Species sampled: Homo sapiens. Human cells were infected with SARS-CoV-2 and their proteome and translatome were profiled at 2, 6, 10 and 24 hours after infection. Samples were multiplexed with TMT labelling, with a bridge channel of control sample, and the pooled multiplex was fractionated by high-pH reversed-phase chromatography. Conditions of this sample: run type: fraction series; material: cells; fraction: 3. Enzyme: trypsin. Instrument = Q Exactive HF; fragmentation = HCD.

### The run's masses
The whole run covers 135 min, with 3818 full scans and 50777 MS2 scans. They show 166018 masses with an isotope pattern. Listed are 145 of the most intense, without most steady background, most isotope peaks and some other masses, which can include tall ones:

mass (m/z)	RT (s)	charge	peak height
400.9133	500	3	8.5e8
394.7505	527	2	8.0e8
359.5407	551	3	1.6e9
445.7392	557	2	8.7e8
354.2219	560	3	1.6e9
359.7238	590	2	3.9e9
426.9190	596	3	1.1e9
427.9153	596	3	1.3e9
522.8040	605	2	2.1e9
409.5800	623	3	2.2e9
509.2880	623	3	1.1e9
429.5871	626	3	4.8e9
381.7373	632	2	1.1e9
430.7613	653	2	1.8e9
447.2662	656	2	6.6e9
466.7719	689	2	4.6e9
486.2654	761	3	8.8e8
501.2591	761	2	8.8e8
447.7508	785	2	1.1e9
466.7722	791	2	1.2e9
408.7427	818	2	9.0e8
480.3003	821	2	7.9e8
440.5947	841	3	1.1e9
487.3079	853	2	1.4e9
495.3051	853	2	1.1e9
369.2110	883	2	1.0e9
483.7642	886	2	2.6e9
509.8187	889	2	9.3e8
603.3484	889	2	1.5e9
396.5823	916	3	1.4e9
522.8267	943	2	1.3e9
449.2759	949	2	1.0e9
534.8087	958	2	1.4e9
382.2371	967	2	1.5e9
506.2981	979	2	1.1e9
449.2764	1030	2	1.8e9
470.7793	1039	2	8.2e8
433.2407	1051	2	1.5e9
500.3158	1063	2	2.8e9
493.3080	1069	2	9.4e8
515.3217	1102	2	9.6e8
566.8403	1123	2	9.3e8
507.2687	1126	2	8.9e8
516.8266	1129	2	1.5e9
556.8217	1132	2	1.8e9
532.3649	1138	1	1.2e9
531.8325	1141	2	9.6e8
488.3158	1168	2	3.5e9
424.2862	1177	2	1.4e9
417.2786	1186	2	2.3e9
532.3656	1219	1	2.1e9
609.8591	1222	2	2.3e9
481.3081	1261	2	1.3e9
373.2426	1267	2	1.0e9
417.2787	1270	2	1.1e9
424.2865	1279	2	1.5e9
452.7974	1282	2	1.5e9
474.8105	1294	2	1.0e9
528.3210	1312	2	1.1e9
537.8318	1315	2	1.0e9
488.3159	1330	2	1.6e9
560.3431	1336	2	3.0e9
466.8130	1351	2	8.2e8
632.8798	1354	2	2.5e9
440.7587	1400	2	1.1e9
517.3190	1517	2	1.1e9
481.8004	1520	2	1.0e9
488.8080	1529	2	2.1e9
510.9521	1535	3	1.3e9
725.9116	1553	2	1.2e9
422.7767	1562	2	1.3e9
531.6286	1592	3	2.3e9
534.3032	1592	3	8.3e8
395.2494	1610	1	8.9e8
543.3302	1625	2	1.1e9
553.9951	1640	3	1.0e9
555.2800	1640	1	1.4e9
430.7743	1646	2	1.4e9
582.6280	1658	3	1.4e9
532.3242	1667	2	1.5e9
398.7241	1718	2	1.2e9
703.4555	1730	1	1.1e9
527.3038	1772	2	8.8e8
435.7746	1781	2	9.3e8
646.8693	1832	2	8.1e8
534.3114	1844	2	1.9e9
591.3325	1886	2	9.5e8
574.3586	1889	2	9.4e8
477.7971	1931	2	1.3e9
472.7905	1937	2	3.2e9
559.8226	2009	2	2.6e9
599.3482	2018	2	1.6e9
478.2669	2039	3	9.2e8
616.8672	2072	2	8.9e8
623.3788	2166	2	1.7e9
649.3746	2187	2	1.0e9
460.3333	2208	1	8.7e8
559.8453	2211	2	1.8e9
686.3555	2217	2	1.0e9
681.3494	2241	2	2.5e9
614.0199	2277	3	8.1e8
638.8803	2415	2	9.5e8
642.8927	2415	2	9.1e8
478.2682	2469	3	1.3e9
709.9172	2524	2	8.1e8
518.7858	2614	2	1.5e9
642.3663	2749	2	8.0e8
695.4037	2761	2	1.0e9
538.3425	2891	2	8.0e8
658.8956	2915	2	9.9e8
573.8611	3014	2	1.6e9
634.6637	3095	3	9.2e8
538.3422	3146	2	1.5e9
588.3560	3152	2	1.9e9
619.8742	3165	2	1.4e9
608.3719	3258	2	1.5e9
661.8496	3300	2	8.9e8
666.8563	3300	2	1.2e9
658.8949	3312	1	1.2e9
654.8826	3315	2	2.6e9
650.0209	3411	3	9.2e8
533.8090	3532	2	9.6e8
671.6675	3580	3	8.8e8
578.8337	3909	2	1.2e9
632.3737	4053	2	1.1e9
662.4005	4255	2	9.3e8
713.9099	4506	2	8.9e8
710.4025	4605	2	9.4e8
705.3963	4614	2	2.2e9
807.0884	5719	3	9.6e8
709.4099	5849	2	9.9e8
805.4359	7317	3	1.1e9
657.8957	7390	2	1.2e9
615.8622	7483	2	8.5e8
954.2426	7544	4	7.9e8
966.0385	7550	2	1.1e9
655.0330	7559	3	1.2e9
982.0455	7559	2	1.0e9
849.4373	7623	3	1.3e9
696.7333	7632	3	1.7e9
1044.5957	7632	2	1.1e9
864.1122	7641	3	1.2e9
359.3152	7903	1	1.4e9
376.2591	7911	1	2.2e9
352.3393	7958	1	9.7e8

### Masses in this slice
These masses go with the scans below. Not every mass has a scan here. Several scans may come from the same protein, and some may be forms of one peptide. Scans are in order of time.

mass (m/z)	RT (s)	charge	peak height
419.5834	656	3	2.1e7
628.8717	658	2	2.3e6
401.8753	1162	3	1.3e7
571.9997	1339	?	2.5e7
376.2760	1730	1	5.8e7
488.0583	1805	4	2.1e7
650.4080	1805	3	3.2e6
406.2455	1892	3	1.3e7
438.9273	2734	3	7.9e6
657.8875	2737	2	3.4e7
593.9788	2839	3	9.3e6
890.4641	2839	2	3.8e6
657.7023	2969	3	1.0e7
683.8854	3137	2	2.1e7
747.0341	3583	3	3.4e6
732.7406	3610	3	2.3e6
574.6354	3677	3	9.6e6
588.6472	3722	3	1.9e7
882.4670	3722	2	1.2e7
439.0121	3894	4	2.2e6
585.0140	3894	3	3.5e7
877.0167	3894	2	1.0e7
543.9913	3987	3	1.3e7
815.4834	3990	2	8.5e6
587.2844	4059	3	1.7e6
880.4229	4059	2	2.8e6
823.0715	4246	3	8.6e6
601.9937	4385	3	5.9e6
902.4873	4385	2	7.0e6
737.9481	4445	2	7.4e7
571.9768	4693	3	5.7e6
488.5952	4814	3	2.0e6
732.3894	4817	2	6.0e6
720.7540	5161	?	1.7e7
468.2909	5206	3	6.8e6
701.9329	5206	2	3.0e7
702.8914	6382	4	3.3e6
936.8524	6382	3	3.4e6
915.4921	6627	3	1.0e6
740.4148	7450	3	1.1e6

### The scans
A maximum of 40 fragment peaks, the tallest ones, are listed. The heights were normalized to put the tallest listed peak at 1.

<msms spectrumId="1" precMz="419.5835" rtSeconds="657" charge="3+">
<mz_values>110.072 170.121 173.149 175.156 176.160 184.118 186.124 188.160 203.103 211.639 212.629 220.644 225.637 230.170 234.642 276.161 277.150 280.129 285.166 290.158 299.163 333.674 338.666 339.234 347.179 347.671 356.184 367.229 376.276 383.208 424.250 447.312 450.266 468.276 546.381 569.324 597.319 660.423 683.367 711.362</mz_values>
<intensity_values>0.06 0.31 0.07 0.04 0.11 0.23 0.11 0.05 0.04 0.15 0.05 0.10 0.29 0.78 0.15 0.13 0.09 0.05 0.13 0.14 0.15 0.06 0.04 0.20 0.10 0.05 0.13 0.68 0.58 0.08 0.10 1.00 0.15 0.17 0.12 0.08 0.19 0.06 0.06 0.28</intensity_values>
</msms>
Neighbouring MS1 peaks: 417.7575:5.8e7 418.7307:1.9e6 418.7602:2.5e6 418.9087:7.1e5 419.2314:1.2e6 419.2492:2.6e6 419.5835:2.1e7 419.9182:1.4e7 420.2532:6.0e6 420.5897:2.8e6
First choice: (+229.16)-HTENVAK(+229.16), 99%
Protein: Transcriptional repressor CTCF (CTCF, P49711)
Matched peaks: 376.276 (y1 +K(+229.16)); 447.312 (y2 +A); 546.381 (y3 +V); 660.423 (y4 +N); 367.229 (b1 +(+229.16)-H); 184.118 (b1^2+); 468.276 (b2 +T); 234.642 (b2^2+); 597.319 (b3 +E); 299.163 (b3^2+); 711.362 (b4 +N); 356.184 (b4^2+); 450.266 (b2-H2O); 225.637 (b2-H2O^2+); 290.158 (b3-H2O^2+); 347.179 (b4-H2O^2+); 347.671 (b4-NH3^2+); 339.234 (a1); 569.324 (a3); 683.367 (a4); 110.072 (imm. H); 230.170 (whole tag)

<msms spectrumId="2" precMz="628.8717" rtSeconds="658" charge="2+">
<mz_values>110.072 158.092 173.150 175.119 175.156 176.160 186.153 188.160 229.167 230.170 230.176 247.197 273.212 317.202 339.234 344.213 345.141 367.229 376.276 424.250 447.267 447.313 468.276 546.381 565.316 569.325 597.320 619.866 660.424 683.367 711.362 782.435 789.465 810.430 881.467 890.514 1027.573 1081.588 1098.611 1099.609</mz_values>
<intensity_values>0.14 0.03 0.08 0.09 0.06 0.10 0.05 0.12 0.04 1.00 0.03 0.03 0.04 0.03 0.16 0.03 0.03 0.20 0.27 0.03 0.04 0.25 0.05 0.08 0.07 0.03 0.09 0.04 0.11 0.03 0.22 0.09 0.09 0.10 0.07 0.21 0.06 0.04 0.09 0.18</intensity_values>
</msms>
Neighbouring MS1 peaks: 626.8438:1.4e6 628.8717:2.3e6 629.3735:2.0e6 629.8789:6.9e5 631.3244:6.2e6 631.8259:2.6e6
Same neutral mass as scan 1, in a different charge state and at about the same time. Recurring here: scan 1's b1, b2, b3, b4, y1, y2, y3 and y4.
First choice: (+229.16)-HTENVAK(+229.16), 99%
Protein: Transcriptional repressor CTCF (CTCF, P49711)
Matched peaks: 376.276 (y1 +K(+229.16)); 447.313 (y2 +A); 546.381 (y3 +V); 660.424 (y4 +N); 789.465 (y5 +E); 890.514 (y6 +T); 367.229 (b1 +(+229.16)-H); 468.276 (b2 +T); 597.320 (b3 +E); 711.362 (b4 +N); 810.430 (b5 +V); 881.467 (b6 +A); 339.234 (a1); 569.325 (a3); 683.367 (a4); 782.435 (a5); 619.866 (prec-H2O^2+); 345.141 (int TEN); 110.072 (imm. H); 230.170 (whole tag)

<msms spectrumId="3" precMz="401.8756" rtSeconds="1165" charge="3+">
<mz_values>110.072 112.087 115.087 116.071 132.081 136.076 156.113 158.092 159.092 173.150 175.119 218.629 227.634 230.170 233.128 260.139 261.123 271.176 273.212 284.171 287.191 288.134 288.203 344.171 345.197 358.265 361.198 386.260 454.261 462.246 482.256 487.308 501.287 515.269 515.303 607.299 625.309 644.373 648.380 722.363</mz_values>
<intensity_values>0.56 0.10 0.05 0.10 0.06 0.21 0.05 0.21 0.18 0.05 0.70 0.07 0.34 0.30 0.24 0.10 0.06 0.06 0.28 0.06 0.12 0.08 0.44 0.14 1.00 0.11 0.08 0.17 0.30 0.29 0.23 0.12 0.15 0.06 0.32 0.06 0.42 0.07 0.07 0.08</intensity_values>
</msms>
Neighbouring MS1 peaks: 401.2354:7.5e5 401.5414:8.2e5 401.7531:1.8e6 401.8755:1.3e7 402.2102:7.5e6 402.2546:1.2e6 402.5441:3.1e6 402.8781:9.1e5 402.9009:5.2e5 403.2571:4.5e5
First choice: (+229.16)-DHPYTWR, 99%
Protein: Protein phosphatase methylesterase 1 (PPME1, Q9Y570)
Matched peaks: 175.119 (y1 +R); 361.198 (y2 +W); 462.246 (y3 +T); 625.309 (y4 +Y); 722.363 (y5 +P); 345.197 (b1 +(+229.16)-D); 482.256 (b2 +H); 158.092 (y1-NH3); 344.171 (y2-NH3); 607.299 (y4-H2O); 454.261 (a2); 233.128 (int PY-CO); 260.139 (int TW-CO); 261.123 (int PY); 288.134 (int TW); 110.072 (imm. H); 112.087 (imm. R-NH3); 136.076 (imm. Y); 159.092 (imm. W); 230.170 (whole tag)

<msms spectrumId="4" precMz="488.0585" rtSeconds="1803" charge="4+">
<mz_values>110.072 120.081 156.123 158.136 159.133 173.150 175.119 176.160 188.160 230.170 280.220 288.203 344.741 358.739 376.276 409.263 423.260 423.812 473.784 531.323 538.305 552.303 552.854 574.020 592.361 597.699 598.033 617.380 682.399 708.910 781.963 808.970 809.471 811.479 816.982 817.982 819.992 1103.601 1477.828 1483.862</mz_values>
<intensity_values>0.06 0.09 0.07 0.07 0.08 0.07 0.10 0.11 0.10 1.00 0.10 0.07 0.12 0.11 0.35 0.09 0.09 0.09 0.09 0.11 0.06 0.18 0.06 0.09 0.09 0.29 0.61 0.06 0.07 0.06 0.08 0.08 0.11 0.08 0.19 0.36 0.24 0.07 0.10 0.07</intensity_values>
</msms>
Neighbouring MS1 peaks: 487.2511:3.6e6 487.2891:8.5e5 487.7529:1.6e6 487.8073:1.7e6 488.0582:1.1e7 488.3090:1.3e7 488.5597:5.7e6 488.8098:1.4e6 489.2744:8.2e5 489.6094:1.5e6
First choice: (+229.16)-K(+229.16)EEEELK(+229.16)K(+229.16), 99%
Protein: Early endosome antigen 1 (EEA1, Q15075)
Matched peaks: 376.276 (y1 +K(+229.16)); 423.812 (y3^2+ +LK(+229.16)); 552.854 (y5^2+ +EE); 617.380 (y6^2+ +E); 358.739 (b2^2+ +(+229.16)-K(+229.16)E); 423.260 (b3^2+ +E); 1103.601 (b5 +EE); 552.303 (b5^2+); 230.170 (whole tag)

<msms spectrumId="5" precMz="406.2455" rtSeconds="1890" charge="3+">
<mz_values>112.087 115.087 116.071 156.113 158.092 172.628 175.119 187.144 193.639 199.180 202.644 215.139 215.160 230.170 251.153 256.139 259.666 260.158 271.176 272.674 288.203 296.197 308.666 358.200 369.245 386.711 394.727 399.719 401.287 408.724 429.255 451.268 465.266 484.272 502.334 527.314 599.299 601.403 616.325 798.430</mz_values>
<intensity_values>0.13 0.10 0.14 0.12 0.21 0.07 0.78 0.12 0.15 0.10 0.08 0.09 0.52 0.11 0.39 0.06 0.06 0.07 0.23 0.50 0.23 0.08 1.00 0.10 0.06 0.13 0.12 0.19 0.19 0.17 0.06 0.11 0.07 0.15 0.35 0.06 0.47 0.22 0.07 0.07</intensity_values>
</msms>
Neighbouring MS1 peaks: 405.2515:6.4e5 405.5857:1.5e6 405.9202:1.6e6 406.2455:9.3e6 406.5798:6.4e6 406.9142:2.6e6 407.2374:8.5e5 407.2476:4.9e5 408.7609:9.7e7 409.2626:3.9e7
First choice: (+229.16)-RDDVTLLR, 99%
Protein: Early endosome antigen 1 (EEA1, Q15075)
Matched peaks: 175.119 (y1 +R); 288.203 (y2 +L); 401.287 (y3 +L); 502.334 (y4 +T); 601.403 (y5 +V); 193.639 (b1^2+ +(+229.16)-R); 251.153 (b2^2+ +D); 616.325 (b3 +D); 308.666 (b3^2+); 358.200 (b4^2+ +V); 408.724 (b5^2+ +T); 465.266 (b6^2+ +L); 158.092 (y1-NH3); 271.176 (y2-NH3); 484.272 (b2-NH3); 599.299 (b3-NH3); 798.430 (b5-H2O); 399.719 (b5-H2O^2+); 187.144 (int TL-CO); 215.139 (int TL); 112.087 (imm. R-NH3); 230.170 (whole tag)

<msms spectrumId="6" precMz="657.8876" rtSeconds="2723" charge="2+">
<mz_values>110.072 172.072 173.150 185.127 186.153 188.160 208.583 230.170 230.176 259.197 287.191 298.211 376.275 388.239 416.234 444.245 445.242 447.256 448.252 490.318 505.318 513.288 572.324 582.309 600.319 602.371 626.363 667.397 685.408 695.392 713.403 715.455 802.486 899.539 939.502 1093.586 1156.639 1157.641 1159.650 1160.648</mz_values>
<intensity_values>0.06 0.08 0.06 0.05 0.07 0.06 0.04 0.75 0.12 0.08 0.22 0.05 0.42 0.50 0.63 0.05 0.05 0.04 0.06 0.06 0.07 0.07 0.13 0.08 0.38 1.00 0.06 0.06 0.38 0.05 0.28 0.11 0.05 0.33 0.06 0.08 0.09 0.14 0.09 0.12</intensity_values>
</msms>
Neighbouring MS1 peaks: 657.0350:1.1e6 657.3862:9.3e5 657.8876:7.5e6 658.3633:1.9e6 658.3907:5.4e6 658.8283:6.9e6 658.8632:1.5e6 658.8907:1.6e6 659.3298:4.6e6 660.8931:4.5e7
First choice: (+229.16)-GEPSLPEK(+229.16), 99%
Protein: Tyrosine-protein phosphatase non-receptor type 1 (PTPN1, P18031)
Matched peaks: 376.275 (y1 +K(+229.16)); 505.318 (y2 +E); 602.371 (y3 +P); 715.455 (y4 +L); 802.486 (y5 +S); 899.539 (y6 +P); 287.191 (b1 +(+229.16)-G); 416.234 (b2 +E); 513.288 (b3 +P); 600.319 (b4 +S); 713.403 (b5 +L); 939.502 (b7 +PE); 582.309 (b4-H2O); 695.392 (b5-H2O); 259.197 (a1); 388.239 (a2); 572.324 (a4); 685.408 (a5); 230.170 (whole tag)

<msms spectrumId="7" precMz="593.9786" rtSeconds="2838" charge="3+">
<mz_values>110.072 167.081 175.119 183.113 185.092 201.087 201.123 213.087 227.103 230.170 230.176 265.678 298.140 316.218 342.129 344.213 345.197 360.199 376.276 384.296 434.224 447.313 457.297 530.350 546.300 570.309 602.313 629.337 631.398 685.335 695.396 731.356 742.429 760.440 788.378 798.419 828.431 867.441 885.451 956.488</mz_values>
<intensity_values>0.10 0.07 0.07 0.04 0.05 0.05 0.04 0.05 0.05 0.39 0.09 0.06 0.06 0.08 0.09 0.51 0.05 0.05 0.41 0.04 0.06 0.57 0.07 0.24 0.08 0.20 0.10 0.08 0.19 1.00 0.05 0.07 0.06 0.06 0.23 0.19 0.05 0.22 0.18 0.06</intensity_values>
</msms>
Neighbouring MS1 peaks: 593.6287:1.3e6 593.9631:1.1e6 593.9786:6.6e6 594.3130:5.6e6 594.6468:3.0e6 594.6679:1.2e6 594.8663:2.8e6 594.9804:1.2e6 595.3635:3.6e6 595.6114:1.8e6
First choice: (+229.16)-NPEDLSAETM(+15.99)AK(+229.16), 99%
Protein: Protein phosphatase methylesterase 1 (PPME1, Q9Y570)
Matched peaks: 376.276 (y1 +K(+229.16)); 447.313 (y2 +A); 695.396 (y4 +TM(+15.99)); 344.213 (b1 +(+229.16)-N); 570.309 (b3 +PE); 685.335 (b4 +D); 798.419 (b5 +L); 885.451 (b6 +S); 956.488 (b7 +A); 530.350 (y3-CH4SO); 631.398 (y4-CH4SO); 760.440 (y5-CH4SO); 867.441 (b6-H2O); 316.218 (a1); 183.113 (int LS-H2O); 201.087 (int AE); 201.123 (int LS); 227.103 (int PE); 342.129 (int PED); 230.170 (whole tag)

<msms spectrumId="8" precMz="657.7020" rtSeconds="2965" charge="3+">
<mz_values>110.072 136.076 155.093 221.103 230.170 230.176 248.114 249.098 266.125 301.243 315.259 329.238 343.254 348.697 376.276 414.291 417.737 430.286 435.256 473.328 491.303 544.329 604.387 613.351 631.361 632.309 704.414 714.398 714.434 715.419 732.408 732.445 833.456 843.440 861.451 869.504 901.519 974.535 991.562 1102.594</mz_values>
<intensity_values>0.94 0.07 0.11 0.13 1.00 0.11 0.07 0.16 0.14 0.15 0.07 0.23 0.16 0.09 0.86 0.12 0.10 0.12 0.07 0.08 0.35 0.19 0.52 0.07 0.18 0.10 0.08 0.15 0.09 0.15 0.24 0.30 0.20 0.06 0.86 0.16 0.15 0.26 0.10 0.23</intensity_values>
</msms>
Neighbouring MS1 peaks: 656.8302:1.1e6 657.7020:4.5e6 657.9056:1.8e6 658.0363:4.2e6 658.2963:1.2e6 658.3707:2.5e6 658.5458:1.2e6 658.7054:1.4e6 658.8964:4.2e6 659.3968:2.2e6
First choice: (+229.16)-VTNSTELQHQLDK(+229.16), 99%
Protein: Early endosome antigen 1 (EEA1, Q15075)
Matched peaks: 376.276 (y1 +K(+229.16)); 491.303 (y2 +D); 604.387 (y3 +L); 732.445 (y4 +Q); 869.504 (y5 +H); 435.256 (y5^2+); 329.238 (b1 +(+229.16)-V); 430.286 (b2 +T); 544.329 (b3 +N); 631.361 (b4 +S); 732.408 (b5 +T); 861.451 (b6 +E); 974.535 (b7 +L); 1102.594 (b8 +Q); 714.434 (y4-H2O); 715.419 (y4-NH3); 613.351 (b4-H2O); 843.440 (b6-H2O); 301.243 (a1); 704.414 (a5); 833.456 (a6); 266.125 (int QH); 110.072 (imm. H); 230.170 (whole tag)

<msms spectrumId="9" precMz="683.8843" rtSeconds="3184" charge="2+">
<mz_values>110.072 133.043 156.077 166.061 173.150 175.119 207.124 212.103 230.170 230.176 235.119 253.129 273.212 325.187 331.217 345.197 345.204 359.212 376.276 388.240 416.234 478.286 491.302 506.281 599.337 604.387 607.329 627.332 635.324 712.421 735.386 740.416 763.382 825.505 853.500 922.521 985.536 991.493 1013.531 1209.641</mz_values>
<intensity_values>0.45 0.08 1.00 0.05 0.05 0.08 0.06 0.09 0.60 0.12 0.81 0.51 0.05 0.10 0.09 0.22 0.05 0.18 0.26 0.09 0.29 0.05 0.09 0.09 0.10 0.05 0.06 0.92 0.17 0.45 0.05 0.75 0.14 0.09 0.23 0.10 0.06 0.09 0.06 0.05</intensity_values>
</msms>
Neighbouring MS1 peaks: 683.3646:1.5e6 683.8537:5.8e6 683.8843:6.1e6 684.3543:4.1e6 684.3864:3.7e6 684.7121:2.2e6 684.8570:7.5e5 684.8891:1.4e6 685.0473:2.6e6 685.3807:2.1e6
First choice: (+229.16)-EFEQIDK(+229.16), 90%
Protein: Tyrosine-protein phosphatase non-receptor type 1 (PTPN1, P18031)
Matched peaks: 376.276 (y1 +K(+229.16)); 491.302 (y2 +D); 604.387 (y3 +I); 359.212 (b1 +(+229.16)-E); 506.281 (b2 +F); 635.324 (b3 +E); 763.382 (b4 +Q); 991.493 (b6 +ID); 331.217 (a1); 478.286 (a2); 607.329 (a3); 735.386 (a4); 230.170 (whole tag)

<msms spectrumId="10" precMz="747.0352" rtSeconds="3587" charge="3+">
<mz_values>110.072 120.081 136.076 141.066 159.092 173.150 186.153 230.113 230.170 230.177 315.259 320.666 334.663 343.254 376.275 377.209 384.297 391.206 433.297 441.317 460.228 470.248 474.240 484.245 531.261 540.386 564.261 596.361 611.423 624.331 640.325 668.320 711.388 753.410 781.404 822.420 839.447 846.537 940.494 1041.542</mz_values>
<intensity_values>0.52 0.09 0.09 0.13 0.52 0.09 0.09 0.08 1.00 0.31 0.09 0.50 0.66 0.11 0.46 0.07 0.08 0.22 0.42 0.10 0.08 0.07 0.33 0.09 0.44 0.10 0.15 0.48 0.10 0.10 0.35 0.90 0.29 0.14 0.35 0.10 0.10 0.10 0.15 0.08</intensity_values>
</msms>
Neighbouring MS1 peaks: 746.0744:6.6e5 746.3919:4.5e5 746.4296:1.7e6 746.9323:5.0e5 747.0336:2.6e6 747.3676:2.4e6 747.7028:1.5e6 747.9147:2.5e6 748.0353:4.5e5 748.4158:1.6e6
First choice: (+229.16)-EDGHLWC(+57.02)ATTQDYGK(+229.16), 99%
Protein: C-type mannose receptor 2 (MRC2, Q9UBG0)
Matched peaks: 376.275 (y1 +K(+229.16)); 433.297 (y2 +G); 596.361 (y3 +Y); 711.388 (y4 +D); 839.447 (y5 +Q); 940.494 (y6 +T); 1041.542 (y7 +T); 474.240 (b2 +(+229.16)-ED); 531.261 (b3 +G); 668.320 (b4 +H); 334.663 (b4^2+); 781.404 (b5 +L); 391.206 (b5^2+); 484.245 (b6^2+ +W); 564.261 (b7^2+ +C(+57.02)); 822.420 (y5-NH3); 640.325 (a4); 753.410 (a5); 230.113 (int TQ); 110.072 (imm. H); 136.076 (imm. Y); 159.092 (imm. W); 230.170 (whole tag)

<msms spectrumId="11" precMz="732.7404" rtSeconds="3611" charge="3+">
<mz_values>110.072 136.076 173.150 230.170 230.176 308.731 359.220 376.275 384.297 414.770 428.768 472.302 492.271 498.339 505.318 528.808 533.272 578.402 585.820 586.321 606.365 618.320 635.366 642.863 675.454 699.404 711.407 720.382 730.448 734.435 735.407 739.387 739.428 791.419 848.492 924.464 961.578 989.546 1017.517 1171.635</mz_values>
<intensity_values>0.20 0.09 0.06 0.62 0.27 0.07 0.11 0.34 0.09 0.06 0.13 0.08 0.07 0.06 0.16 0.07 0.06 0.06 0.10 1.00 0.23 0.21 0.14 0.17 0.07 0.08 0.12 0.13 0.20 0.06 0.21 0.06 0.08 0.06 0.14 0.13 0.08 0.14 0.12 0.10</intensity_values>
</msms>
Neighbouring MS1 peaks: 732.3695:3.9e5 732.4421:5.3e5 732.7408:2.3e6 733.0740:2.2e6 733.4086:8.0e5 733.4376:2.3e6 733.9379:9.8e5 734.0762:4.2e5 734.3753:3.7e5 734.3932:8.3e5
First choice: (+229.16)-M(+15.99)K(+229.16)GEAEDILETEK(+229.16), 99%
Protein: Plasminogen receptor (KT) (PLGRKT, Q9HBL7)
Matched peaks: 376.275 (y1 +K(+229.16)); 505.318 (y2 +E); 606.365 (y3 +T); 735.407 (y4 +E); 848.492 (y5 +L); 961.578 (y6 +I); 618.320 (b7^2+); 359.220 (b2-NH3^2+); 1171.635 (b7-CH4SO); 711.407 (prec-CH4SO^3+); 230.170 (whole tag)

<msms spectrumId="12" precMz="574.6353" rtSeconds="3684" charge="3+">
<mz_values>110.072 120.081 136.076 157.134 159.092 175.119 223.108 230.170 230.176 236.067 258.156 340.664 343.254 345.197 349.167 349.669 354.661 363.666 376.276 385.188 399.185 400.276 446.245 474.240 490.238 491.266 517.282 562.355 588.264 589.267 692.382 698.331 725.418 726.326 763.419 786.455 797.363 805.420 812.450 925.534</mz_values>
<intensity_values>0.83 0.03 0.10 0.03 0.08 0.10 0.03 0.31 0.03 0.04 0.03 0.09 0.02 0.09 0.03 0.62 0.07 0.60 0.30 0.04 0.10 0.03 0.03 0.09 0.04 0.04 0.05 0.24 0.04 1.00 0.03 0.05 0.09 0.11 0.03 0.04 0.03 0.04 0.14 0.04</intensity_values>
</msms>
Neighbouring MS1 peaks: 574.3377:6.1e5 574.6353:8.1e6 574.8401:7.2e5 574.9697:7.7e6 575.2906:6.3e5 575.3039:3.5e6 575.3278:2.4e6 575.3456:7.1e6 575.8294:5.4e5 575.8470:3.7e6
First choice: (+229.16)-DEDHALSYWK(+229.16), 99%
Protein: Tyrosine-protein phosphatase non-receptor type 1 (PTPN1, P18031)
Matched peaks: 376.276 (y1 +K(+229.16)); 562.355 (y2 +W); 725.418 (y3 +Y); 812.450 (y4 +S); 925.534 (y5 +L); 345.197 (b1 +(+229.16)-D); 474.240 (b2 +E); 589.267 (b3 +D); 726.326 (b4 +H); 363.666 (b4^2+); 797.363 (b5 +A); 399.185 (b5^2+); 354.661 (b4-H2O^2+); 490.238 (b7-H2O^2+); 446.245 (a2); 698.331 (a4); 110.072 (imm. H); 136.076 (imm. Y); 159.092 (imm. W); 230.170 (whole tag)

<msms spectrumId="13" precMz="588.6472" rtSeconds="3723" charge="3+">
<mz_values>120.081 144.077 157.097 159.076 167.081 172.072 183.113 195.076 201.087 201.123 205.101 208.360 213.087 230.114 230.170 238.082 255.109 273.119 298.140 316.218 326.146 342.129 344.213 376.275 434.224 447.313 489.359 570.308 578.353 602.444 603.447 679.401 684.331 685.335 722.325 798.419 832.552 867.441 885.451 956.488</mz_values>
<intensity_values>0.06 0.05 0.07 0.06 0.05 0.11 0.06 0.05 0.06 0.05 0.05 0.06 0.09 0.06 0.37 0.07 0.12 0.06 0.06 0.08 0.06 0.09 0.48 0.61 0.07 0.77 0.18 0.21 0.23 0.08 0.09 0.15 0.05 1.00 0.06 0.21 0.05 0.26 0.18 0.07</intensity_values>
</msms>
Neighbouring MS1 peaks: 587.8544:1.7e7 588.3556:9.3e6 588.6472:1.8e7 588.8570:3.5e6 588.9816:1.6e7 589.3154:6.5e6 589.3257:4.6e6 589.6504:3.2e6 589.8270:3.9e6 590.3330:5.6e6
Relative to scan 7, the neutral mass is about 15.99 Da lighter. The peaks in common include that scan's b1, b3, b4, b5, b6, b7, y1 and y2. Moved by the same mass: scan 7's y4 to 679.401.
First choice: (+229.16)-NPEDLSAETMAK(+229.16), 99%
Protein: Protein phosphatase methylesterase 1 (PPME1, Q9Y570)
Matched peaks: 376.275 (y1 +K(+229.16)); 447.313 (y2 +A); 578.353 (y3 +M); 679.401 (y4 +T); 344.213 (b1 +(+229.16)-N); 570.308 (b3 +PE); 685.335 (b4 +D); 798.419 (b5 +L); 885.451 (b6 +S); 956.488 (b7 +A); 867.441 (b6-H2O); 316.218 (a1); 159.076 (int SA); 183.113 (int LS-H2O); 201.087 (int AE); 201.123 (int LS); 342.129 (int PED); 230.170 (whole tag)

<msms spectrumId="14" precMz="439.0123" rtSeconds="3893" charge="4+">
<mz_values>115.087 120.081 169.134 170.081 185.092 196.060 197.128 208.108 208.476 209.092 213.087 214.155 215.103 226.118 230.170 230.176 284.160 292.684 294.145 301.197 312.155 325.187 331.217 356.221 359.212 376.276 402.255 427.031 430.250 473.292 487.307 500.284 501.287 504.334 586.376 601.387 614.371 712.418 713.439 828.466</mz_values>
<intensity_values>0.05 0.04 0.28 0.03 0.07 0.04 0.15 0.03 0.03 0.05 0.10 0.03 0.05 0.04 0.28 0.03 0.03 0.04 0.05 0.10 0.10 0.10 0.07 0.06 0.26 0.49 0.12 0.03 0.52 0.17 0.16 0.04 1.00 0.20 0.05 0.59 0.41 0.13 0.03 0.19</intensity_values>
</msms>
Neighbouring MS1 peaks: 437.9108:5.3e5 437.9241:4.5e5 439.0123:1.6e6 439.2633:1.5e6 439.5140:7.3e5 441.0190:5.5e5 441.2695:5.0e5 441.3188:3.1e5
First choice: (+229.16)-EAAIVDPVQPQK(+229.16), 99%
Protein: Hydroxyacylglutathione hydrolase, mitochondrial (HAGH, Q16775)
Matched peaks: 376.276 (y1 +K(+229.16)); 504.334 (y2 +Q); 601.387 (y3 +P); 301.197 (y3^2+); 359.212 (b1 +(+229.16)-E); 430.250 (b2 +A); 501.287 (b3 +A); 614.371 (b4 +I); 713.439 (b5 +V); 828.466 (b6 +D); 487.307 (y2-NH3); 292.684 (y3-NH3^2+); 712.418 (y4-NH3); 331.217 (a1); 402.255 (a2); 473.292 (a3); 586.376 (a4); 169.134 (int PV-CO); 185.092 (int DP-CO); 197.128 (int PV); 213.087 (int DP); 215.103 (int VD); 226.118 (int QP); 312.155 (int VDP); 325.187 (int PVQ); 230.170 (whole tag)

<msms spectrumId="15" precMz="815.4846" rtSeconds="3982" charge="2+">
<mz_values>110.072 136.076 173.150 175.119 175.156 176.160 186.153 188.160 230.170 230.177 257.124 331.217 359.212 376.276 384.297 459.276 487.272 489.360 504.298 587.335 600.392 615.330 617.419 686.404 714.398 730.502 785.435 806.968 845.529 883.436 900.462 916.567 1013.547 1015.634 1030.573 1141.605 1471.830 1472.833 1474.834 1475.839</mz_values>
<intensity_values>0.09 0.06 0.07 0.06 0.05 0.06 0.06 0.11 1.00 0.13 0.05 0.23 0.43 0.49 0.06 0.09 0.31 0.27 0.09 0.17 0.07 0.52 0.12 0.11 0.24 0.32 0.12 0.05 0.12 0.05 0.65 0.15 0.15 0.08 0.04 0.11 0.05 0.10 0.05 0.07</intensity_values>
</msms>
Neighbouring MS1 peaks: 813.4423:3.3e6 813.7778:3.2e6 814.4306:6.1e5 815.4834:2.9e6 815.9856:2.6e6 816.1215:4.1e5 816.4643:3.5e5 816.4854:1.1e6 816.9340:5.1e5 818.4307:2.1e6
First choice: (+229.16)-EQQVADLQLK(+229.16), 99%
Protein: Early endosome antigen 1 (EEA1, Q15075)
Matched peaks: 376.276 (y1 +K(+229.16)); 489.360 (y2 +L); 617.419 (y3 +Q); 730.502 (y4 +L); 845.529 (y5 +D); 916.567 (y6 +A); 1015.634 (y7 +V); 359.212 (b1 +(+229.16)-E); 487.272 (b2 +Q); 615.330 (b3 +Q); 714.398 (b4 +V); 785.435 (b5 +A); 900.462 (b6 +D); 1013.547 (b7 +L); 1141.605 (b8 +Q); 600.392 (y3-NH3); 883.436 (b6-NH3); 331.217 (a1); 459.276 (a2); 587.335 (a3); 686.404 (a4); 806.968 (prec-NH3^2+); 257.124 (int QQ); 230.170 (whole tag)

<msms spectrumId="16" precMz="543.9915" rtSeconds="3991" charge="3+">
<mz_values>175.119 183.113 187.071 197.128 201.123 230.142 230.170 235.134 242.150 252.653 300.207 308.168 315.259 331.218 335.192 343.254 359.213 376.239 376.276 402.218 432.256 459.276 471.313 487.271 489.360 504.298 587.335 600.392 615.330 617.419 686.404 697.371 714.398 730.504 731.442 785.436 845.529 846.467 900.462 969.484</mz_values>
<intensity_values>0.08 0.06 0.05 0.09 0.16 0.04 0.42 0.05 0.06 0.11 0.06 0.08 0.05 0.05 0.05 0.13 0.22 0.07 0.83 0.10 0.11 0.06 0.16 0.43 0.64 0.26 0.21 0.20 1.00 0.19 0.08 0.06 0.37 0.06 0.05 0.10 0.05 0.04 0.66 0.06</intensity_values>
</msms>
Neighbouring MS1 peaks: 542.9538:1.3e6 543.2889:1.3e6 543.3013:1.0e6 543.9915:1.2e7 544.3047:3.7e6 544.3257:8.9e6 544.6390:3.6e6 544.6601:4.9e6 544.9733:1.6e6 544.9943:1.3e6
The same neutral mass as scan 15, at another charge and at about the same time. Recurring here: scan 15's b4, b5, b6, y1, y2, y3, y4 and y5.
First choice: (+229.16)-EQQVADLQLK(+229.16), 99%
Protein: Early endosome antigen 1 (EEA1, Q15075)
Matched peaks: 376.276 (y1 +K(+229.16)); 489.360 (y2 +L); 617.419 (y3 +Q); 730.504 (y4 +L); 845.529 (y5 +D); 359.213 (b1 +(+229.16)-E); 487.271 (b2 +Q); 615.330 (b3 +Q); 714.398 (b4 +V); 785.436 (b5 +A); 900.462 (b6 +D); 600.392 (y3-NH3); 697.371 (b4-NH3); 331.218 (a1); 459.276 (a2); 587.335 (a3); 686.404 (a4); 187.071 (int AD); 242.150 (int LQ); 230.170 (whole tag)

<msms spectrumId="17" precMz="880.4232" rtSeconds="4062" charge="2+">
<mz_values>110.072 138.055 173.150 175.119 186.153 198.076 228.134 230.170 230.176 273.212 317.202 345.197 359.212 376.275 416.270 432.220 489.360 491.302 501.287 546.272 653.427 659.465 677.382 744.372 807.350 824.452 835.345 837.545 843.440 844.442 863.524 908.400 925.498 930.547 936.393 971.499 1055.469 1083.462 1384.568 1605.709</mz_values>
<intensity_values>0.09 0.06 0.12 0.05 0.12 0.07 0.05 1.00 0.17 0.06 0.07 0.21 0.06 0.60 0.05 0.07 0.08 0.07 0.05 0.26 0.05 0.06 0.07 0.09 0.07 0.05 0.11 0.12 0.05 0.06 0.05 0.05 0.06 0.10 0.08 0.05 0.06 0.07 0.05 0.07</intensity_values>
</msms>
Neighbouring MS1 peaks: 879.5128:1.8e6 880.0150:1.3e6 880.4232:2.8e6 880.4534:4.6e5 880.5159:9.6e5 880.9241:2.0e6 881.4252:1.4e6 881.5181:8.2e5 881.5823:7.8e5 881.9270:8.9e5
First choice: (+229.16)-SNDC(+57.02)ETFWDK(+229.16), 99%
Protein: C-type mannose receptor 2 (MRC2, Q9UBG0)
Matched peaks: 376.275 (y1 +K(+229.16)); 491.302 (y2 +D); 677.382 (y3 +W); 824.452 (y4 +F); 925.498 (y5 +T); 317.202 (b1 +(+229.16)-S); 546.272 (b3 +ND); 835.345 (b5 +C(+57.02)E); 936.393 (b6 +T); 1083.462 (b7 +F); 1384.568 (b9 +WD); 807.350 (a5); 908.400 (a6); 1055.469 (a7); 230.170 (whole tag)

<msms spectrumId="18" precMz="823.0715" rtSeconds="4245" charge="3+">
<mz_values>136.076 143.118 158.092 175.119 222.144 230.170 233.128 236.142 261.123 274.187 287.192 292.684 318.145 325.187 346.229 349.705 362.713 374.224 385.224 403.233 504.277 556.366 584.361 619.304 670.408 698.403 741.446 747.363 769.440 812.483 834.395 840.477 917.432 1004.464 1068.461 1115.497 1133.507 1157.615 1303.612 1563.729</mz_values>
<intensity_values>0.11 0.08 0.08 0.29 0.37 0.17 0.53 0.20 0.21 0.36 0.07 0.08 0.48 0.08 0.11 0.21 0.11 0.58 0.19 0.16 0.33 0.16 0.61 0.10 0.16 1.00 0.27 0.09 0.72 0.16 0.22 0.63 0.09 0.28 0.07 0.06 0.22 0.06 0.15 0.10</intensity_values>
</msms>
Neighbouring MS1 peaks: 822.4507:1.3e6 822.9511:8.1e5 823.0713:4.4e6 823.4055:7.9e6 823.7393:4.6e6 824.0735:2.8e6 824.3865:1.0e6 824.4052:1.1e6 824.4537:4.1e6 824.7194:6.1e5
First choice: (+229.16)-GSPLNAAPYGIESM(+15.99)SQDTEVR, 99%
Protein: Tyrosine-protein phosphatase non-receptor type 1 (PTPN1, P18031)
Matched peaks: 175.119 (y1 +R); 274.187 (y2 +V); 403.233 (y3 +E); 504.277 (y4 +T); 619.304 (y5 +D); 747.363 (y6 +Q); 834.395 (y7 +S); 1068.461 (y9 +SM(+15.99)); 287.192 (b1 +(+229.16)-G); 374.224 (b2 +S); 584.361 (b4 +PL); 698.403 (b5 +N); 769.440 (b6 +A); 840.477 (b7 +A); 1157.615 (b10 +PYG); 158.092 (y1-NH3); 917.432 (y8-CH4SO); 1004.464 (y9-CH4SO); 1133.507 (y10-CH4SO); 1303.612 (y12-CH4SO); 1563.729 (y14-CH4SO); 346.229 (a2); 556.366 (a4); 670.408 (a5); 741.446 (a6); 812.483 (a7); 233.128 (int PY-CO); 261.123 (int PY); 318.145 (int PYG); 325.187 (int PLN); 136.076 (imm. Y); 230.170 (whole tag)

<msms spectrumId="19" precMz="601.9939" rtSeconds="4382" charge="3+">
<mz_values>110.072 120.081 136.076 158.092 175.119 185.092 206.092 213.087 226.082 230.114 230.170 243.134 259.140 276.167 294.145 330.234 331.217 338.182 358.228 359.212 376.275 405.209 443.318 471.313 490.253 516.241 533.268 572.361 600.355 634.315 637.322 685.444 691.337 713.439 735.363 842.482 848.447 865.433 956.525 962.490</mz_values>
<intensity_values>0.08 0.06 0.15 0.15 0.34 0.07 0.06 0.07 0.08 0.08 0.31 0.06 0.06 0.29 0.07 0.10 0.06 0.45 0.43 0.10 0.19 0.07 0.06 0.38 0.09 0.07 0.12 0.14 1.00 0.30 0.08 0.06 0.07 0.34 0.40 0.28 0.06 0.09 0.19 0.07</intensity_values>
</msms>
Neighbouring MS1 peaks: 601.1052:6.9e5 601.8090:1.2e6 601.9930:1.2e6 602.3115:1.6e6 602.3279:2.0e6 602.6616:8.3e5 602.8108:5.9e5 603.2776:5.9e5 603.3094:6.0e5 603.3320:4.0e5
First choice: (+229.16)-QLELENLTTQETR, 99%
Protein: Tyrosine-protein phosphatase non-receptor type 1 (PTPN1, P18031)
Matched peaks: 175.119 (y1 +R); 276.167 (y2 +T); 405.209 (y3 +E); 533.268 (y4 +Q); 634.315 (y5 +T); 735.363 (y6 +T); 848.447 (y7 +L); 962.490 (y8 +N); 358.228 (b1 +(+229.16)-Q); 471.313 (b2 +L); 600.355 (b3 +E); 713.439 (b4 +L); 842.482 (b5 +E); 956.525 (b6 +N); 158.092 (y1-NH3); 259.140 (y2-NH3); 516.241 (y4-NH3); 330.234 (a1); 443.318 (a2); 572.361 (a3); 685.444 (a4); 230.114 (int TQ); 243.134 (int LE); 230.170 (whole tag)

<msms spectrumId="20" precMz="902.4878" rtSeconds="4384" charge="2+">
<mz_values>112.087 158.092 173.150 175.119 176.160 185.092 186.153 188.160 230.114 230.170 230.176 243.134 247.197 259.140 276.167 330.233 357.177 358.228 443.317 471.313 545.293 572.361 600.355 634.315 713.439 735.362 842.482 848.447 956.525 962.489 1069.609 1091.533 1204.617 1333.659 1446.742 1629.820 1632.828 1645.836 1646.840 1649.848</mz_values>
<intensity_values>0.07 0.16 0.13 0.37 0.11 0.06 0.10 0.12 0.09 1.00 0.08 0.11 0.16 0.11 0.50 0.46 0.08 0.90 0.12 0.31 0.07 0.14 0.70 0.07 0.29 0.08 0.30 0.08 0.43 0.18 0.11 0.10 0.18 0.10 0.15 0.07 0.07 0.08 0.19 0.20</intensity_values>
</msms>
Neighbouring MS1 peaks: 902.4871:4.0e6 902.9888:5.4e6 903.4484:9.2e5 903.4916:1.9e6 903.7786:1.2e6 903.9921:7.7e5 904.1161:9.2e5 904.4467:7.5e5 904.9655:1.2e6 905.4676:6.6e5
Same neutral mass as scan 19, in a different charge state and at about the same time. Recurring here: scan 19's b5, b6, y1, y2, y5, y6, y7 and y8.
First choice: (+229.16)-QLELENLTTQETR, 99%
Protein: Tyrosine-protein phosphatase non-receptor type 1 (PTPN1, P18031)
Matched peaks: 175.119 (y1 +R); 276.167 (y2 +T); 634.315 (y5 +TQE); 735.362 (y6 +T); 848.447 (y7 +L); 962.489 (y8 +N); 1091.533 (y9 +E); 1204.617 (y10 +L); 1333.659 (y11 +E); 1446.742 (y12 +L); 358.228 (b1 +(+229.16)-Q); 471.313 (b2 +L); 600.355 (b3 +E); 713.439 (b4 +L); 842.482 (b5 +E); 956.525 (b6 +N); 1069.609 (b7 +L); 158.092 (y1-NH3); 259.140 (y2-NH3); 330.233 (a1); 443.317 (a2); 572.361 (a3); 230.114 (int TQ); 243.134 (int LE); 357.177 (int LEN); 112.087 (imm. R-NH3); 230.170 (whole tag)

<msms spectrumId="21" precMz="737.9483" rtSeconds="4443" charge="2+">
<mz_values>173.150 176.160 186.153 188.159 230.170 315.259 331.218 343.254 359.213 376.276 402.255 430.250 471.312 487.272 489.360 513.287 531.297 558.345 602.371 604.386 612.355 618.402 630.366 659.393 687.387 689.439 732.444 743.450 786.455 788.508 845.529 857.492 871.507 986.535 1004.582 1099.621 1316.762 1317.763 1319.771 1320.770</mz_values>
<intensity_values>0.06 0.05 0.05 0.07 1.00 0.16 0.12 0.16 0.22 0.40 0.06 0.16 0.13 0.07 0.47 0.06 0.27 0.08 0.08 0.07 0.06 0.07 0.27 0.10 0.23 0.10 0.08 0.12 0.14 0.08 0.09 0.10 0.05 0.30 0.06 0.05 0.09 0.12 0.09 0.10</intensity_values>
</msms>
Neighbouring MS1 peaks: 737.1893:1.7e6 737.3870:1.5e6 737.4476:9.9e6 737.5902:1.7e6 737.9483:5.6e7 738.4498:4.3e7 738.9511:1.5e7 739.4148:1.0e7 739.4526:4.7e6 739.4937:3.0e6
First choice: (+229.16)-EATVIQDLK(+229.16), 99%
Protein: Early endosome antigen 1 (EEA1, Q15075)
Matched peaks: 376.276 (y1 +K(+229.16)); 489.360 (y2 +L); 604.386 (y3 +D); 732.444 (y4 +Q); 845.529 (y5 +I); 359.213 (b1 +(+229.16)-E); 430.250 (b2 +A); 531.297 (b3 +T); 630.366 (b4 +V); 743.450 (b5 +I); 871.507 (b6 +Q); 986.535 (b7 +D); 1099.621 (b8 +L); 513.287 (b3-H2O); 612.355 (b4-H2O); 331.218 (a1); 402.255 (a2); 602.371 (a4); 230.170 (whole tag)

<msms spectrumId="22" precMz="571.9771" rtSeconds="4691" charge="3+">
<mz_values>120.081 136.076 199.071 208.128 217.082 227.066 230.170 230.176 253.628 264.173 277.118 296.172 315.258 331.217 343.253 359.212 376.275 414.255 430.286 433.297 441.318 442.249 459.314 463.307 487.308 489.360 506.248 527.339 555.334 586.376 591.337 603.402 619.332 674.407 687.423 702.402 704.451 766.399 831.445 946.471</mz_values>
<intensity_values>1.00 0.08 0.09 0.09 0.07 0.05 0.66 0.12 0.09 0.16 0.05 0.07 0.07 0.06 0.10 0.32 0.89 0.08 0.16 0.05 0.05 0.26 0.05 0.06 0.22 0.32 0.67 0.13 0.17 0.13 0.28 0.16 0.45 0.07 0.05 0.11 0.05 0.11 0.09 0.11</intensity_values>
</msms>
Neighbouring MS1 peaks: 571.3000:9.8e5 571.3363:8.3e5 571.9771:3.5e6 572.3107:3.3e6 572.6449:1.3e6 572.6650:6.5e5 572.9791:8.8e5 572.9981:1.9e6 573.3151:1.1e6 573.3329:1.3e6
First choice: (+229.16)-EM(+15.99)IFEDTNLK(+229.16), 99%
Protein: Tyrosine-protein phosphatase non-receptor type 1 (PTPN1, P18031)
Matched peaks: 376.275 (y1 +K(+229.16)); 489.360 (y2 +L); 603.402 (y3 +N); 704.451 (y4 +T); 359.212 (b1 +(+229.16)-E); 506.248 (b2 +M(+15.99)); 619.332 (b3 +I); 766.399 (b4 +F); 586.376 (y3-NH3); 687.423 (y4-NH3); 442.249 (b2-CH4SO); 555.334 (b3-CH4SO); 702.402 (b4-CH4SO); 831.445 (b5-CH4SO); 946.471 (b6-CH4SO); 331.217 (a1); 591.337 (a3); 199.071 (int DT-H2O); 217.082 (int DT); 277.118 (int FE); 120.081 (imm. F); 230.170 (whole tag)

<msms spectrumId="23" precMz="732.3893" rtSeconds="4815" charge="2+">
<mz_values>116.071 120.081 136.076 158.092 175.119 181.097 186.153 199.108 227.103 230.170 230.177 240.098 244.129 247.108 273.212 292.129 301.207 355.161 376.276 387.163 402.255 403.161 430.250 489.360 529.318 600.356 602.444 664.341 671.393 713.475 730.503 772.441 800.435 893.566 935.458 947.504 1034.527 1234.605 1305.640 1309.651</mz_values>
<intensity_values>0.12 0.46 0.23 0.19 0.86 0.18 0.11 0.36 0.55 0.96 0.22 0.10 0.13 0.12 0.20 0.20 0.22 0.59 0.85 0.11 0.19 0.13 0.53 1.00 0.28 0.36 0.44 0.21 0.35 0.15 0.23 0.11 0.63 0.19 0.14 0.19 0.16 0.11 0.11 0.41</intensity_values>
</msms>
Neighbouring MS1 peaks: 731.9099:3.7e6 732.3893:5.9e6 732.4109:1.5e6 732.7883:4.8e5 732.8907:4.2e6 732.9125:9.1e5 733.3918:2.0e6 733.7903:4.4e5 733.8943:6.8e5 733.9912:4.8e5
First choice: (+229.16)-AEVAAEFLNDR, 99%
Protein: NEDD8-activating enzyme E1 catalytic subunit (UBA3, Q8TBC4)
Matched peaks: 175.119 (y1 +R); 664.341 (y5); 935.458 (y8 +AAE); 1034.527 (y9 +V); 301.207 (b1 +(+229.16)-A); 430.250 (b2 +E); 529.318 (b3 +V); 600.356 (b4 +A); 671.393 (b5 +A); 800.435 (b6 +E); 947.504 (b7 +F); 158.092 (y1-NH3); 387.163 (y3-NH3); 273.212 (a1); 402.255 (a2); 772.441 (a6); 120.081 (imm. F); 230.170 (whole tag)

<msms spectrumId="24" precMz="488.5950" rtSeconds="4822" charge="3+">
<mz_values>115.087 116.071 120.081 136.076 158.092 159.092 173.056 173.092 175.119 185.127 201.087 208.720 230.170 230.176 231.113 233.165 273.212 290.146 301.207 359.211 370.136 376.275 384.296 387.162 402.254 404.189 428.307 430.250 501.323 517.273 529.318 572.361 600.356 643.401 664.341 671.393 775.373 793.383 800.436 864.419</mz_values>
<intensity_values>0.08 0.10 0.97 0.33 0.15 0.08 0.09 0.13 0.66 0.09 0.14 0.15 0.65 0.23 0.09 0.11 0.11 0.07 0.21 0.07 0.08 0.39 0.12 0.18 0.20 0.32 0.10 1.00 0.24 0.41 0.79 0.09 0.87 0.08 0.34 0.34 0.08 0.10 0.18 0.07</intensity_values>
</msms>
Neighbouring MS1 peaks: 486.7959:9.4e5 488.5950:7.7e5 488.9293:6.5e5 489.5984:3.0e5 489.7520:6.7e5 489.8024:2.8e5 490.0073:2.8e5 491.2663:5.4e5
Same neutral mass as scan 23, at another charge and at about the same time. The peaks in common include that scan's b1, b2, b3, b4, b5, b6, y1 and y5.
First choice: (+229.16)-AEVAAEFLNDR, 99%
Protein: NEDD8-activating enzyme E1 catalytic subunit (UBA3, Q8TBC4)
Matched peaks: 175.119 (y1 +R); 290.146 (y2 +D); 404.189 (y3 +N); 517.273 (y4 +L); 664.341 (y5 +F); 793.383 (y6 +E); 864.419 (y7 +A); 301.207 (b1 +(+229.16)-A); 430.250 (b2 +E); 529.318 (b3 +V); 600.356 (b4 +A); 671.393 (b5 +A); 800.436 (b6 +E); 158.092 (y1-NH3); 387.162 (y3-NH3); 775.373 (y6-H2O); 273.212 (a1); 402.254 (a2); 501.323 (a3); 572.361 (a4); 643.401 (a5); 173.092 (int AE-CO); 201.087 (int AE); 120.081 (imm. F); 230.170 (whole tag)

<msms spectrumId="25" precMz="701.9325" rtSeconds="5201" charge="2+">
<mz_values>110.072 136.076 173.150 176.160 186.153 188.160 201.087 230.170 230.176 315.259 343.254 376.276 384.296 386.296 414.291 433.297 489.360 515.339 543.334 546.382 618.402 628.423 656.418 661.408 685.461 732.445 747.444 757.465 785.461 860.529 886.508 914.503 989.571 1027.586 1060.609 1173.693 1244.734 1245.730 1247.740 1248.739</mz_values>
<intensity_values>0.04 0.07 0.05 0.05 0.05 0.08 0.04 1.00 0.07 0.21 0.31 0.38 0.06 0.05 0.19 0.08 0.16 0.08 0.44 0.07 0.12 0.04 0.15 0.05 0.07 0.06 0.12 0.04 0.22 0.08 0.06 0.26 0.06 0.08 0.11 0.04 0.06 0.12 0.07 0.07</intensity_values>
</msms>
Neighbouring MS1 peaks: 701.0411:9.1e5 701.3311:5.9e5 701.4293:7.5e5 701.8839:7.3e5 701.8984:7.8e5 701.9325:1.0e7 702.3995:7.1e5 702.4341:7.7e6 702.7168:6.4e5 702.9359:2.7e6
First choice: (+229.16)-LAEIEEIK(+229.16), 99%
Protein: Early endosome antigen 1 (EEA1, Q15075)
Matched peaks: 376.276 (y1 +K(+229.16)); 489.360 (y2 +I); 618.402 (y3 +E); 747.444 (y4 +E); 860.529 (y5 +I); 989.571 (y6 +E); 1060.609 (y7 +A); 343.254 (b1 +(+229.16)-L); 414.291 (b2 +A); 543.334 (b3 +E); 656.418 (b4 +I); 785.461 (b5 +E); 914.503 (b6 +E); 1027.586 (b7 +I); 315.259 (a1); 386.296 (a2); 515.339 (a3); 628.423 (a4); 757.465 (a5); 886.508 (a6); 201.087 (int AE); 230.170 (whole tag)

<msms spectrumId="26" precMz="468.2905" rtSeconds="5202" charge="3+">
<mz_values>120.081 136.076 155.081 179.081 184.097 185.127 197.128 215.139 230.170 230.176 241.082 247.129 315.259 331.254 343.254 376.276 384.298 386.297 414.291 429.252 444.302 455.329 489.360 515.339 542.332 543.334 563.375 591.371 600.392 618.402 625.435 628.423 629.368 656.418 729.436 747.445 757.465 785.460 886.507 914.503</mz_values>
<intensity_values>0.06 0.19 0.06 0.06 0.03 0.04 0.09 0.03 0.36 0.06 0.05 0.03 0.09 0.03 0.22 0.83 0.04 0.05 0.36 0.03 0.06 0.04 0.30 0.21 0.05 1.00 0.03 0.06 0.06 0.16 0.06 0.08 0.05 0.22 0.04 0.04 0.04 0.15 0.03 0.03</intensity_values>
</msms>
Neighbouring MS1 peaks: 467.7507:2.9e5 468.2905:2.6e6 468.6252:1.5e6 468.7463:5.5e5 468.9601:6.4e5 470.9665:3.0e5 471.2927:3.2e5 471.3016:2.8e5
Same neutral mass as scan 25, at another charge and at about the same time. The peaks in common include scan 25's b3, b4, b5, b6, y1, y2, y3 and y4.
First choice: (+229.16)-LAEIEEIK(+229.16), 99%
Protein: Early endosome antigen 1 (EEA1, Q15075)
Matched peaks: 376.276 (y1 +K(+229.16)); 489.360 (y2 +I); 618.402 (y3 +E); 747.445 (y4 +E); 343.254 (b1 +(+229.16)-L); 414.291 (b2 +A); 543.334 (b3 +E); 656.418 (b4 +I); 785.460 (b5 +E); 914.503 (b6 +E); 600.392 (y3-H2O); 729.436 (y4-H2O); 315.259 (a1); 386.297 (a2); 515.339 (a3); 628.423 (a4); 757.465 (a5); 886.507 (a6); 230.170 (whole tag)

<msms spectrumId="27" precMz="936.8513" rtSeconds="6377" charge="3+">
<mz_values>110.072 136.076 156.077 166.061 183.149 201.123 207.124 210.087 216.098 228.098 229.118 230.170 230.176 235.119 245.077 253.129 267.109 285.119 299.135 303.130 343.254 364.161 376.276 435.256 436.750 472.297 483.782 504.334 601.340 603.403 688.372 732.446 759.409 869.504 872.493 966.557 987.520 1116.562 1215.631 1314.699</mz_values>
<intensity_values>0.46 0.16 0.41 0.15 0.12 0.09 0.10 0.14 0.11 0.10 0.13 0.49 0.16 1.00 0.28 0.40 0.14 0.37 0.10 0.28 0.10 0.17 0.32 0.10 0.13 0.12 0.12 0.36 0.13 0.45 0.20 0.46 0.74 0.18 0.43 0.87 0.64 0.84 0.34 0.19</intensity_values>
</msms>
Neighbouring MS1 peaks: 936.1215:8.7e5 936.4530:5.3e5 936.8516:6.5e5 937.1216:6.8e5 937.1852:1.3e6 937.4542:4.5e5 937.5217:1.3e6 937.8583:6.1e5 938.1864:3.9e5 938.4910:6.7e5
First choice: (+229.16)-IEESAIDEVVVTNTIPHEVQK(+229.16), 99%
Protein: Phosphoribosyl pyrophosphate synthase-associated protein 2 (PRPSAP2, O60256)
Matched peaks: 376.276 (y1 +K(+229.16)); 504.334 (y2 +Q); 603.403 (y3 +V); 732.446 (y4 +E); 869.504 (y5 +H); 435.256 (y5^2+); 966.557 (y6 +P); 483.782 (y6^2+); 343.254 (b1 +(+229.16)-I); 472.297 (b2 +E); 601.340 (b3 +E); 688.372 (b4 +S); 759.409 (b5 +A); 872.493 (b6 +I); 987.520 (b7 +D); 1116.562 (b8 +E); 1215.631 (b9 +V); 1314.699 (b10 +V); 201.123 (int VT); 207.124 (int PH-CO); 216.098 (int TN); 229.118 (int ID); 235.119 (int PH); 245.077 (int DE); 267.109 (int HE); 364.161 (int PHE); 110.072 (imm. H); 230.170 (whole tag)

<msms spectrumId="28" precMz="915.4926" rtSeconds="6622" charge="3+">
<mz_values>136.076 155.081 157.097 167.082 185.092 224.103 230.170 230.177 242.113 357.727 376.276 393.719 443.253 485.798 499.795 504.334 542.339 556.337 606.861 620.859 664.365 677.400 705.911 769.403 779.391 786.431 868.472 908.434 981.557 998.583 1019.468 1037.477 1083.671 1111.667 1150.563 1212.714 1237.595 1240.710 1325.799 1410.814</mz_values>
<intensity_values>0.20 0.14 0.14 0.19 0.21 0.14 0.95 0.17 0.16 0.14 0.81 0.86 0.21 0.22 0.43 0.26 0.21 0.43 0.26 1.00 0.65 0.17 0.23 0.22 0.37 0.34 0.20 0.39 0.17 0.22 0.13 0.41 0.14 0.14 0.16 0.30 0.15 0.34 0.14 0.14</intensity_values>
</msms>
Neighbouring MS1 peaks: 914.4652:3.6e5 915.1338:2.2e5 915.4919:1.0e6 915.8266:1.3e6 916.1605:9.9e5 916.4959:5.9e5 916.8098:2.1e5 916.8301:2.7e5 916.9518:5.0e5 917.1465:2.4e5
First choice: (+229.16)-LGRDDVLLELGPSIEEDC(+57.02)QK(+229.16), 99%
Protein: Myeloid differentiation primary response protein MyD88 (MYD88, Q99836)
Matched peaks: 376.276 (y1 +K(+229.16)); 504.334 (y2 +Q); 664.365 (y3 +C(+57.02)); 779.391 (y4 +D); 908.434 (y5 +E); 1037.477 (y6 +E); 1150.563 (y7 +I); 1237.595 (y8 +S); 786.431 (b5); 393.719 (b5^2+); 443.253 (b6^2+ +V); 998.583 (b7 +L); 499.795 (b7^2+); 1111.667 (b8 +L); 556.337 (b8^2+); 1240.710 (b9 +E); 620.859 (b9^2+); 677.400 (b10^2+ +L); 1410.814 (b11 +G); 705.911 (b11^2+); 1019.468 (y6-H2O); 769.403 (b5-NH3); 868.472 (b6-NH3); 981.557 (b7-NH3); 1083.671 (a8); 1212.714 (a9); 155.081 (int GP); 157.097 (int PS-CO); 167.082 (int PS-H2O); 185.092 (int PS); 224.103 (int GPS-H2O); 242.113 (int GPS); 230.170 (whole tag)

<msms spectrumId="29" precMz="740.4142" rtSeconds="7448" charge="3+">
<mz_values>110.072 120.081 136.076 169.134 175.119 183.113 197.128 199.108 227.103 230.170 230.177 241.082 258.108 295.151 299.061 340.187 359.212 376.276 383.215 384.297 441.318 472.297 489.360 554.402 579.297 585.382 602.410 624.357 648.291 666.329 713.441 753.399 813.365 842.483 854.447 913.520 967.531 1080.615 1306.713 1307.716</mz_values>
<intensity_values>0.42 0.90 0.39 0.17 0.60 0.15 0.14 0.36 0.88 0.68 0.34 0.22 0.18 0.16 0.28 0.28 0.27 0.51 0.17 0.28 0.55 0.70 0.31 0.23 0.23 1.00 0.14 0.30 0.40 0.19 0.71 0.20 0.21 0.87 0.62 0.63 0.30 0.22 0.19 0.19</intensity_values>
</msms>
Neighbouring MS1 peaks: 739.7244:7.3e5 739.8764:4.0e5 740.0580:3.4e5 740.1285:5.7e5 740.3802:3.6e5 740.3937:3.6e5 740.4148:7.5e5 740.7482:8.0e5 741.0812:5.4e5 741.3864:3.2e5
First choice: (+229.16)-EILQEAPELITEQLAHR, 99%
Protein: Protein prune homolog 2 (PRUNE2, Q8WUY3)
Matched peaks: 175.119 (y1 +R); 383.215 (y3 +AH); 624.357 (y5 +QL); 753.399 (y6 +E); 854.447 (y7 +T); 967.531 (y8 +I); 1080.615 (y9 +L); 1306.713 (y11 +PE); 359.212 (b1 +(+229.16)-E); 472.297 (b2 +I); 585.382 (b3 +L); 713.441 (b4 +Q); 842.483 (b5 +E); 913.520 (b6 +A); 295.151 (y2-NH3); 199.108 (int PE-CO); 227.103 (int PE); 258.108 (int QE); 340.187 (int PEL); 110.072 (imm. H); 230.170 (whole tag); 1307.716 (y11 13C)

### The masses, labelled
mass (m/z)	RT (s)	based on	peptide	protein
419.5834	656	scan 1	(+229.16)-HTENVAK(+229.16)	CTCF
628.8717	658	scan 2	(+229.16)-HTENVAK(+229.16)	CTCF
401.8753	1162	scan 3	(+229.16)-DHPYTWR	PPME1
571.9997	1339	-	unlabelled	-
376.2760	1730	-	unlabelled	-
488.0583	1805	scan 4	(+229.16)-K(+229.16)EEEELK(+229.16)K(+229.16)	EEA1
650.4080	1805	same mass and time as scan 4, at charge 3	(+229.16)-K(+229.16)EEEELK(+229.16)K(+229.16)	EEA1
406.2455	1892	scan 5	(+229.16)-RDDVTLLR	EEA1
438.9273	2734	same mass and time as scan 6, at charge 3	(+229.16)-GEPSLPEK(+229.16)	PTPN1
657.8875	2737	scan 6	(+229.16)-GEPSLPEK(+229.16)	PTPN1
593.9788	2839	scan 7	(+229.16)-NPEDLSAETM(+15.99)AK(+229.16)	PPME1
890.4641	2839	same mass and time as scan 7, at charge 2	(+229.16)-NPEDLSAETM(+15.99)AK(+229.16)	PPME1
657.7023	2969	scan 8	(+229.16)-VTNSTELQHQLDK(+229.16)	EEA1
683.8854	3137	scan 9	(+229.16)-EFEQIDK(+229.16)	PTPN1
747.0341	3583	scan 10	(+229.16)-EDGHLWC(+57.02)ATTQDYGK(+229.16)	MRC2
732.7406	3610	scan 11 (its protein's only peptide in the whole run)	(+229.16)-M(+15.99)K(+229.16)GEAEDILETEK(+229.16)	PLGRKT (rests on one peptide)
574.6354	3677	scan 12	(+229.16)-DEDHALSYWK(+229.16)	PTPN1
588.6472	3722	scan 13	(+229.16)-NPEDLSAETMAK(+229.16)	PPME1
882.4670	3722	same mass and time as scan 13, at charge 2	(+229.16)-NPEDLSAETMAK(+229.16)	PPME1
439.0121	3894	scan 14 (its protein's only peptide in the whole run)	(+229.16)-EAAIVDPVQPQK(+229.16)	HAGH (rests on one peptide)
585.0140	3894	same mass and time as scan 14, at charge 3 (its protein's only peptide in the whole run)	(+229.16)-EAAIVDPVQPQK(+229.16)	HAGH (rests on one peptide)
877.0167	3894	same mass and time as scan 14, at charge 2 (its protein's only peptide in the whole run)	(+229.16)-EAAIVDPVQPQK(+229.16)	HAGH (rests on one peptide)
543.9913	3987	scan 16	(+229.16)-EQQVADLQLK(+229.16)	EEA1
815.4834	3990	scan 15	(+229.16)-EQQVADLQLK(+229.16)	EEA1
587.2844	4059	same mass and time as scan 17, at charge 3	(+229.16)-SNDC(+57.02)ETFWDK(+229.16)	MRC2
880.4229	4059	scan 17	(+229.16)-SNDC(+57.02)ETFWDK(+229.16)	MRC2
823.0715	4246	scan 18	(+229.16)-GSPLNAAPYGIESM(+15.99)SQDTEVR	PTPN1
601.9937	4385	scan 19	(+229.16)-QLELENLTTQETR	PTPN1
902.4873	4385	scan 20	(+229.16)-QLELENLTTQETR	PTPN1
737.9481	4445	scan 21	(+229.16)-EATVIQDLK(+229.16)	EEA1
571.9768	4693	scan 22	(+229.16)-EM(+15.99)IFEDTNLK(+229.16)	PTPN1
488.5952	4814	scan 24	(+229.16)-AEVAAEFLNDR	UBA3
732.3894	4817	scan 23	(+229.16)-AEVAAEFLNDR	UBA3
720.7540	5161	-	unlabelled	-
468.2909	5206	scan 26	(+229.16)-LAEIEEIK(+229.16)	EEA1
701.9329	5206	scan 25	(+229.16)-LAEIEEIK(+229.16)	EEA1
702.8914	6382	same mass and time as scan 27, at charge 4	(+229.16)-IEESAIDEVVVTNTIPHEVQK(+229.16)	PRPSAP2
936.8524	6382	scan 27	(+229.16)-IEESAIDEVVVTNTIPHEVQK(+229.16)	PRPSAP2
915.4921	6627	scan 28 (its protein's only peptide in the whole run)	(+229.16)-LGRDDVLLELGPSIEEDC(+57.02)QK(+229.16)	MYD88 (rests on one peptide)
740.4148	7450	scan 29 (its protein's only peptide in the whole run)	(+229.16)-EILQEAPELITEQLAHR	PRUNE2 (rests on one peptide)

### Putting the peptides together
- Scans 3, 7 and 13: 2 peptides of Protein phosphatase methylesterase 1 (PPME1, Q9Y570). These scans cover residues 122-133 and 282-288 of its 386 residues.
- Scans 4, 5, 8, 15, 16, 21, 25 and 26: 6 peptides of Early endosome antigen 1 (EEA1, Q15075). These scans cover residues 82-89, 203-211, 452-461, 473-485, 1126-1133 and 1202-1209 of its 1411 residues.
- Scans 6, 9, 12, 18, 19, 20 and 22: 6 peptides of Tyrosine-protein phosphatase non-receptor type 1 (PTPN1, P18031). These scans cover residues 6-12, 132-141, 157-169, 351-371 and 390-407 of its 435 residues.
- Scans 10 and 17: 2 peptides of C-type mannose receptor 2 (MRC2, Q9UBG0). These scans cover residues 207-221 and 232-241 of its 1479 residues.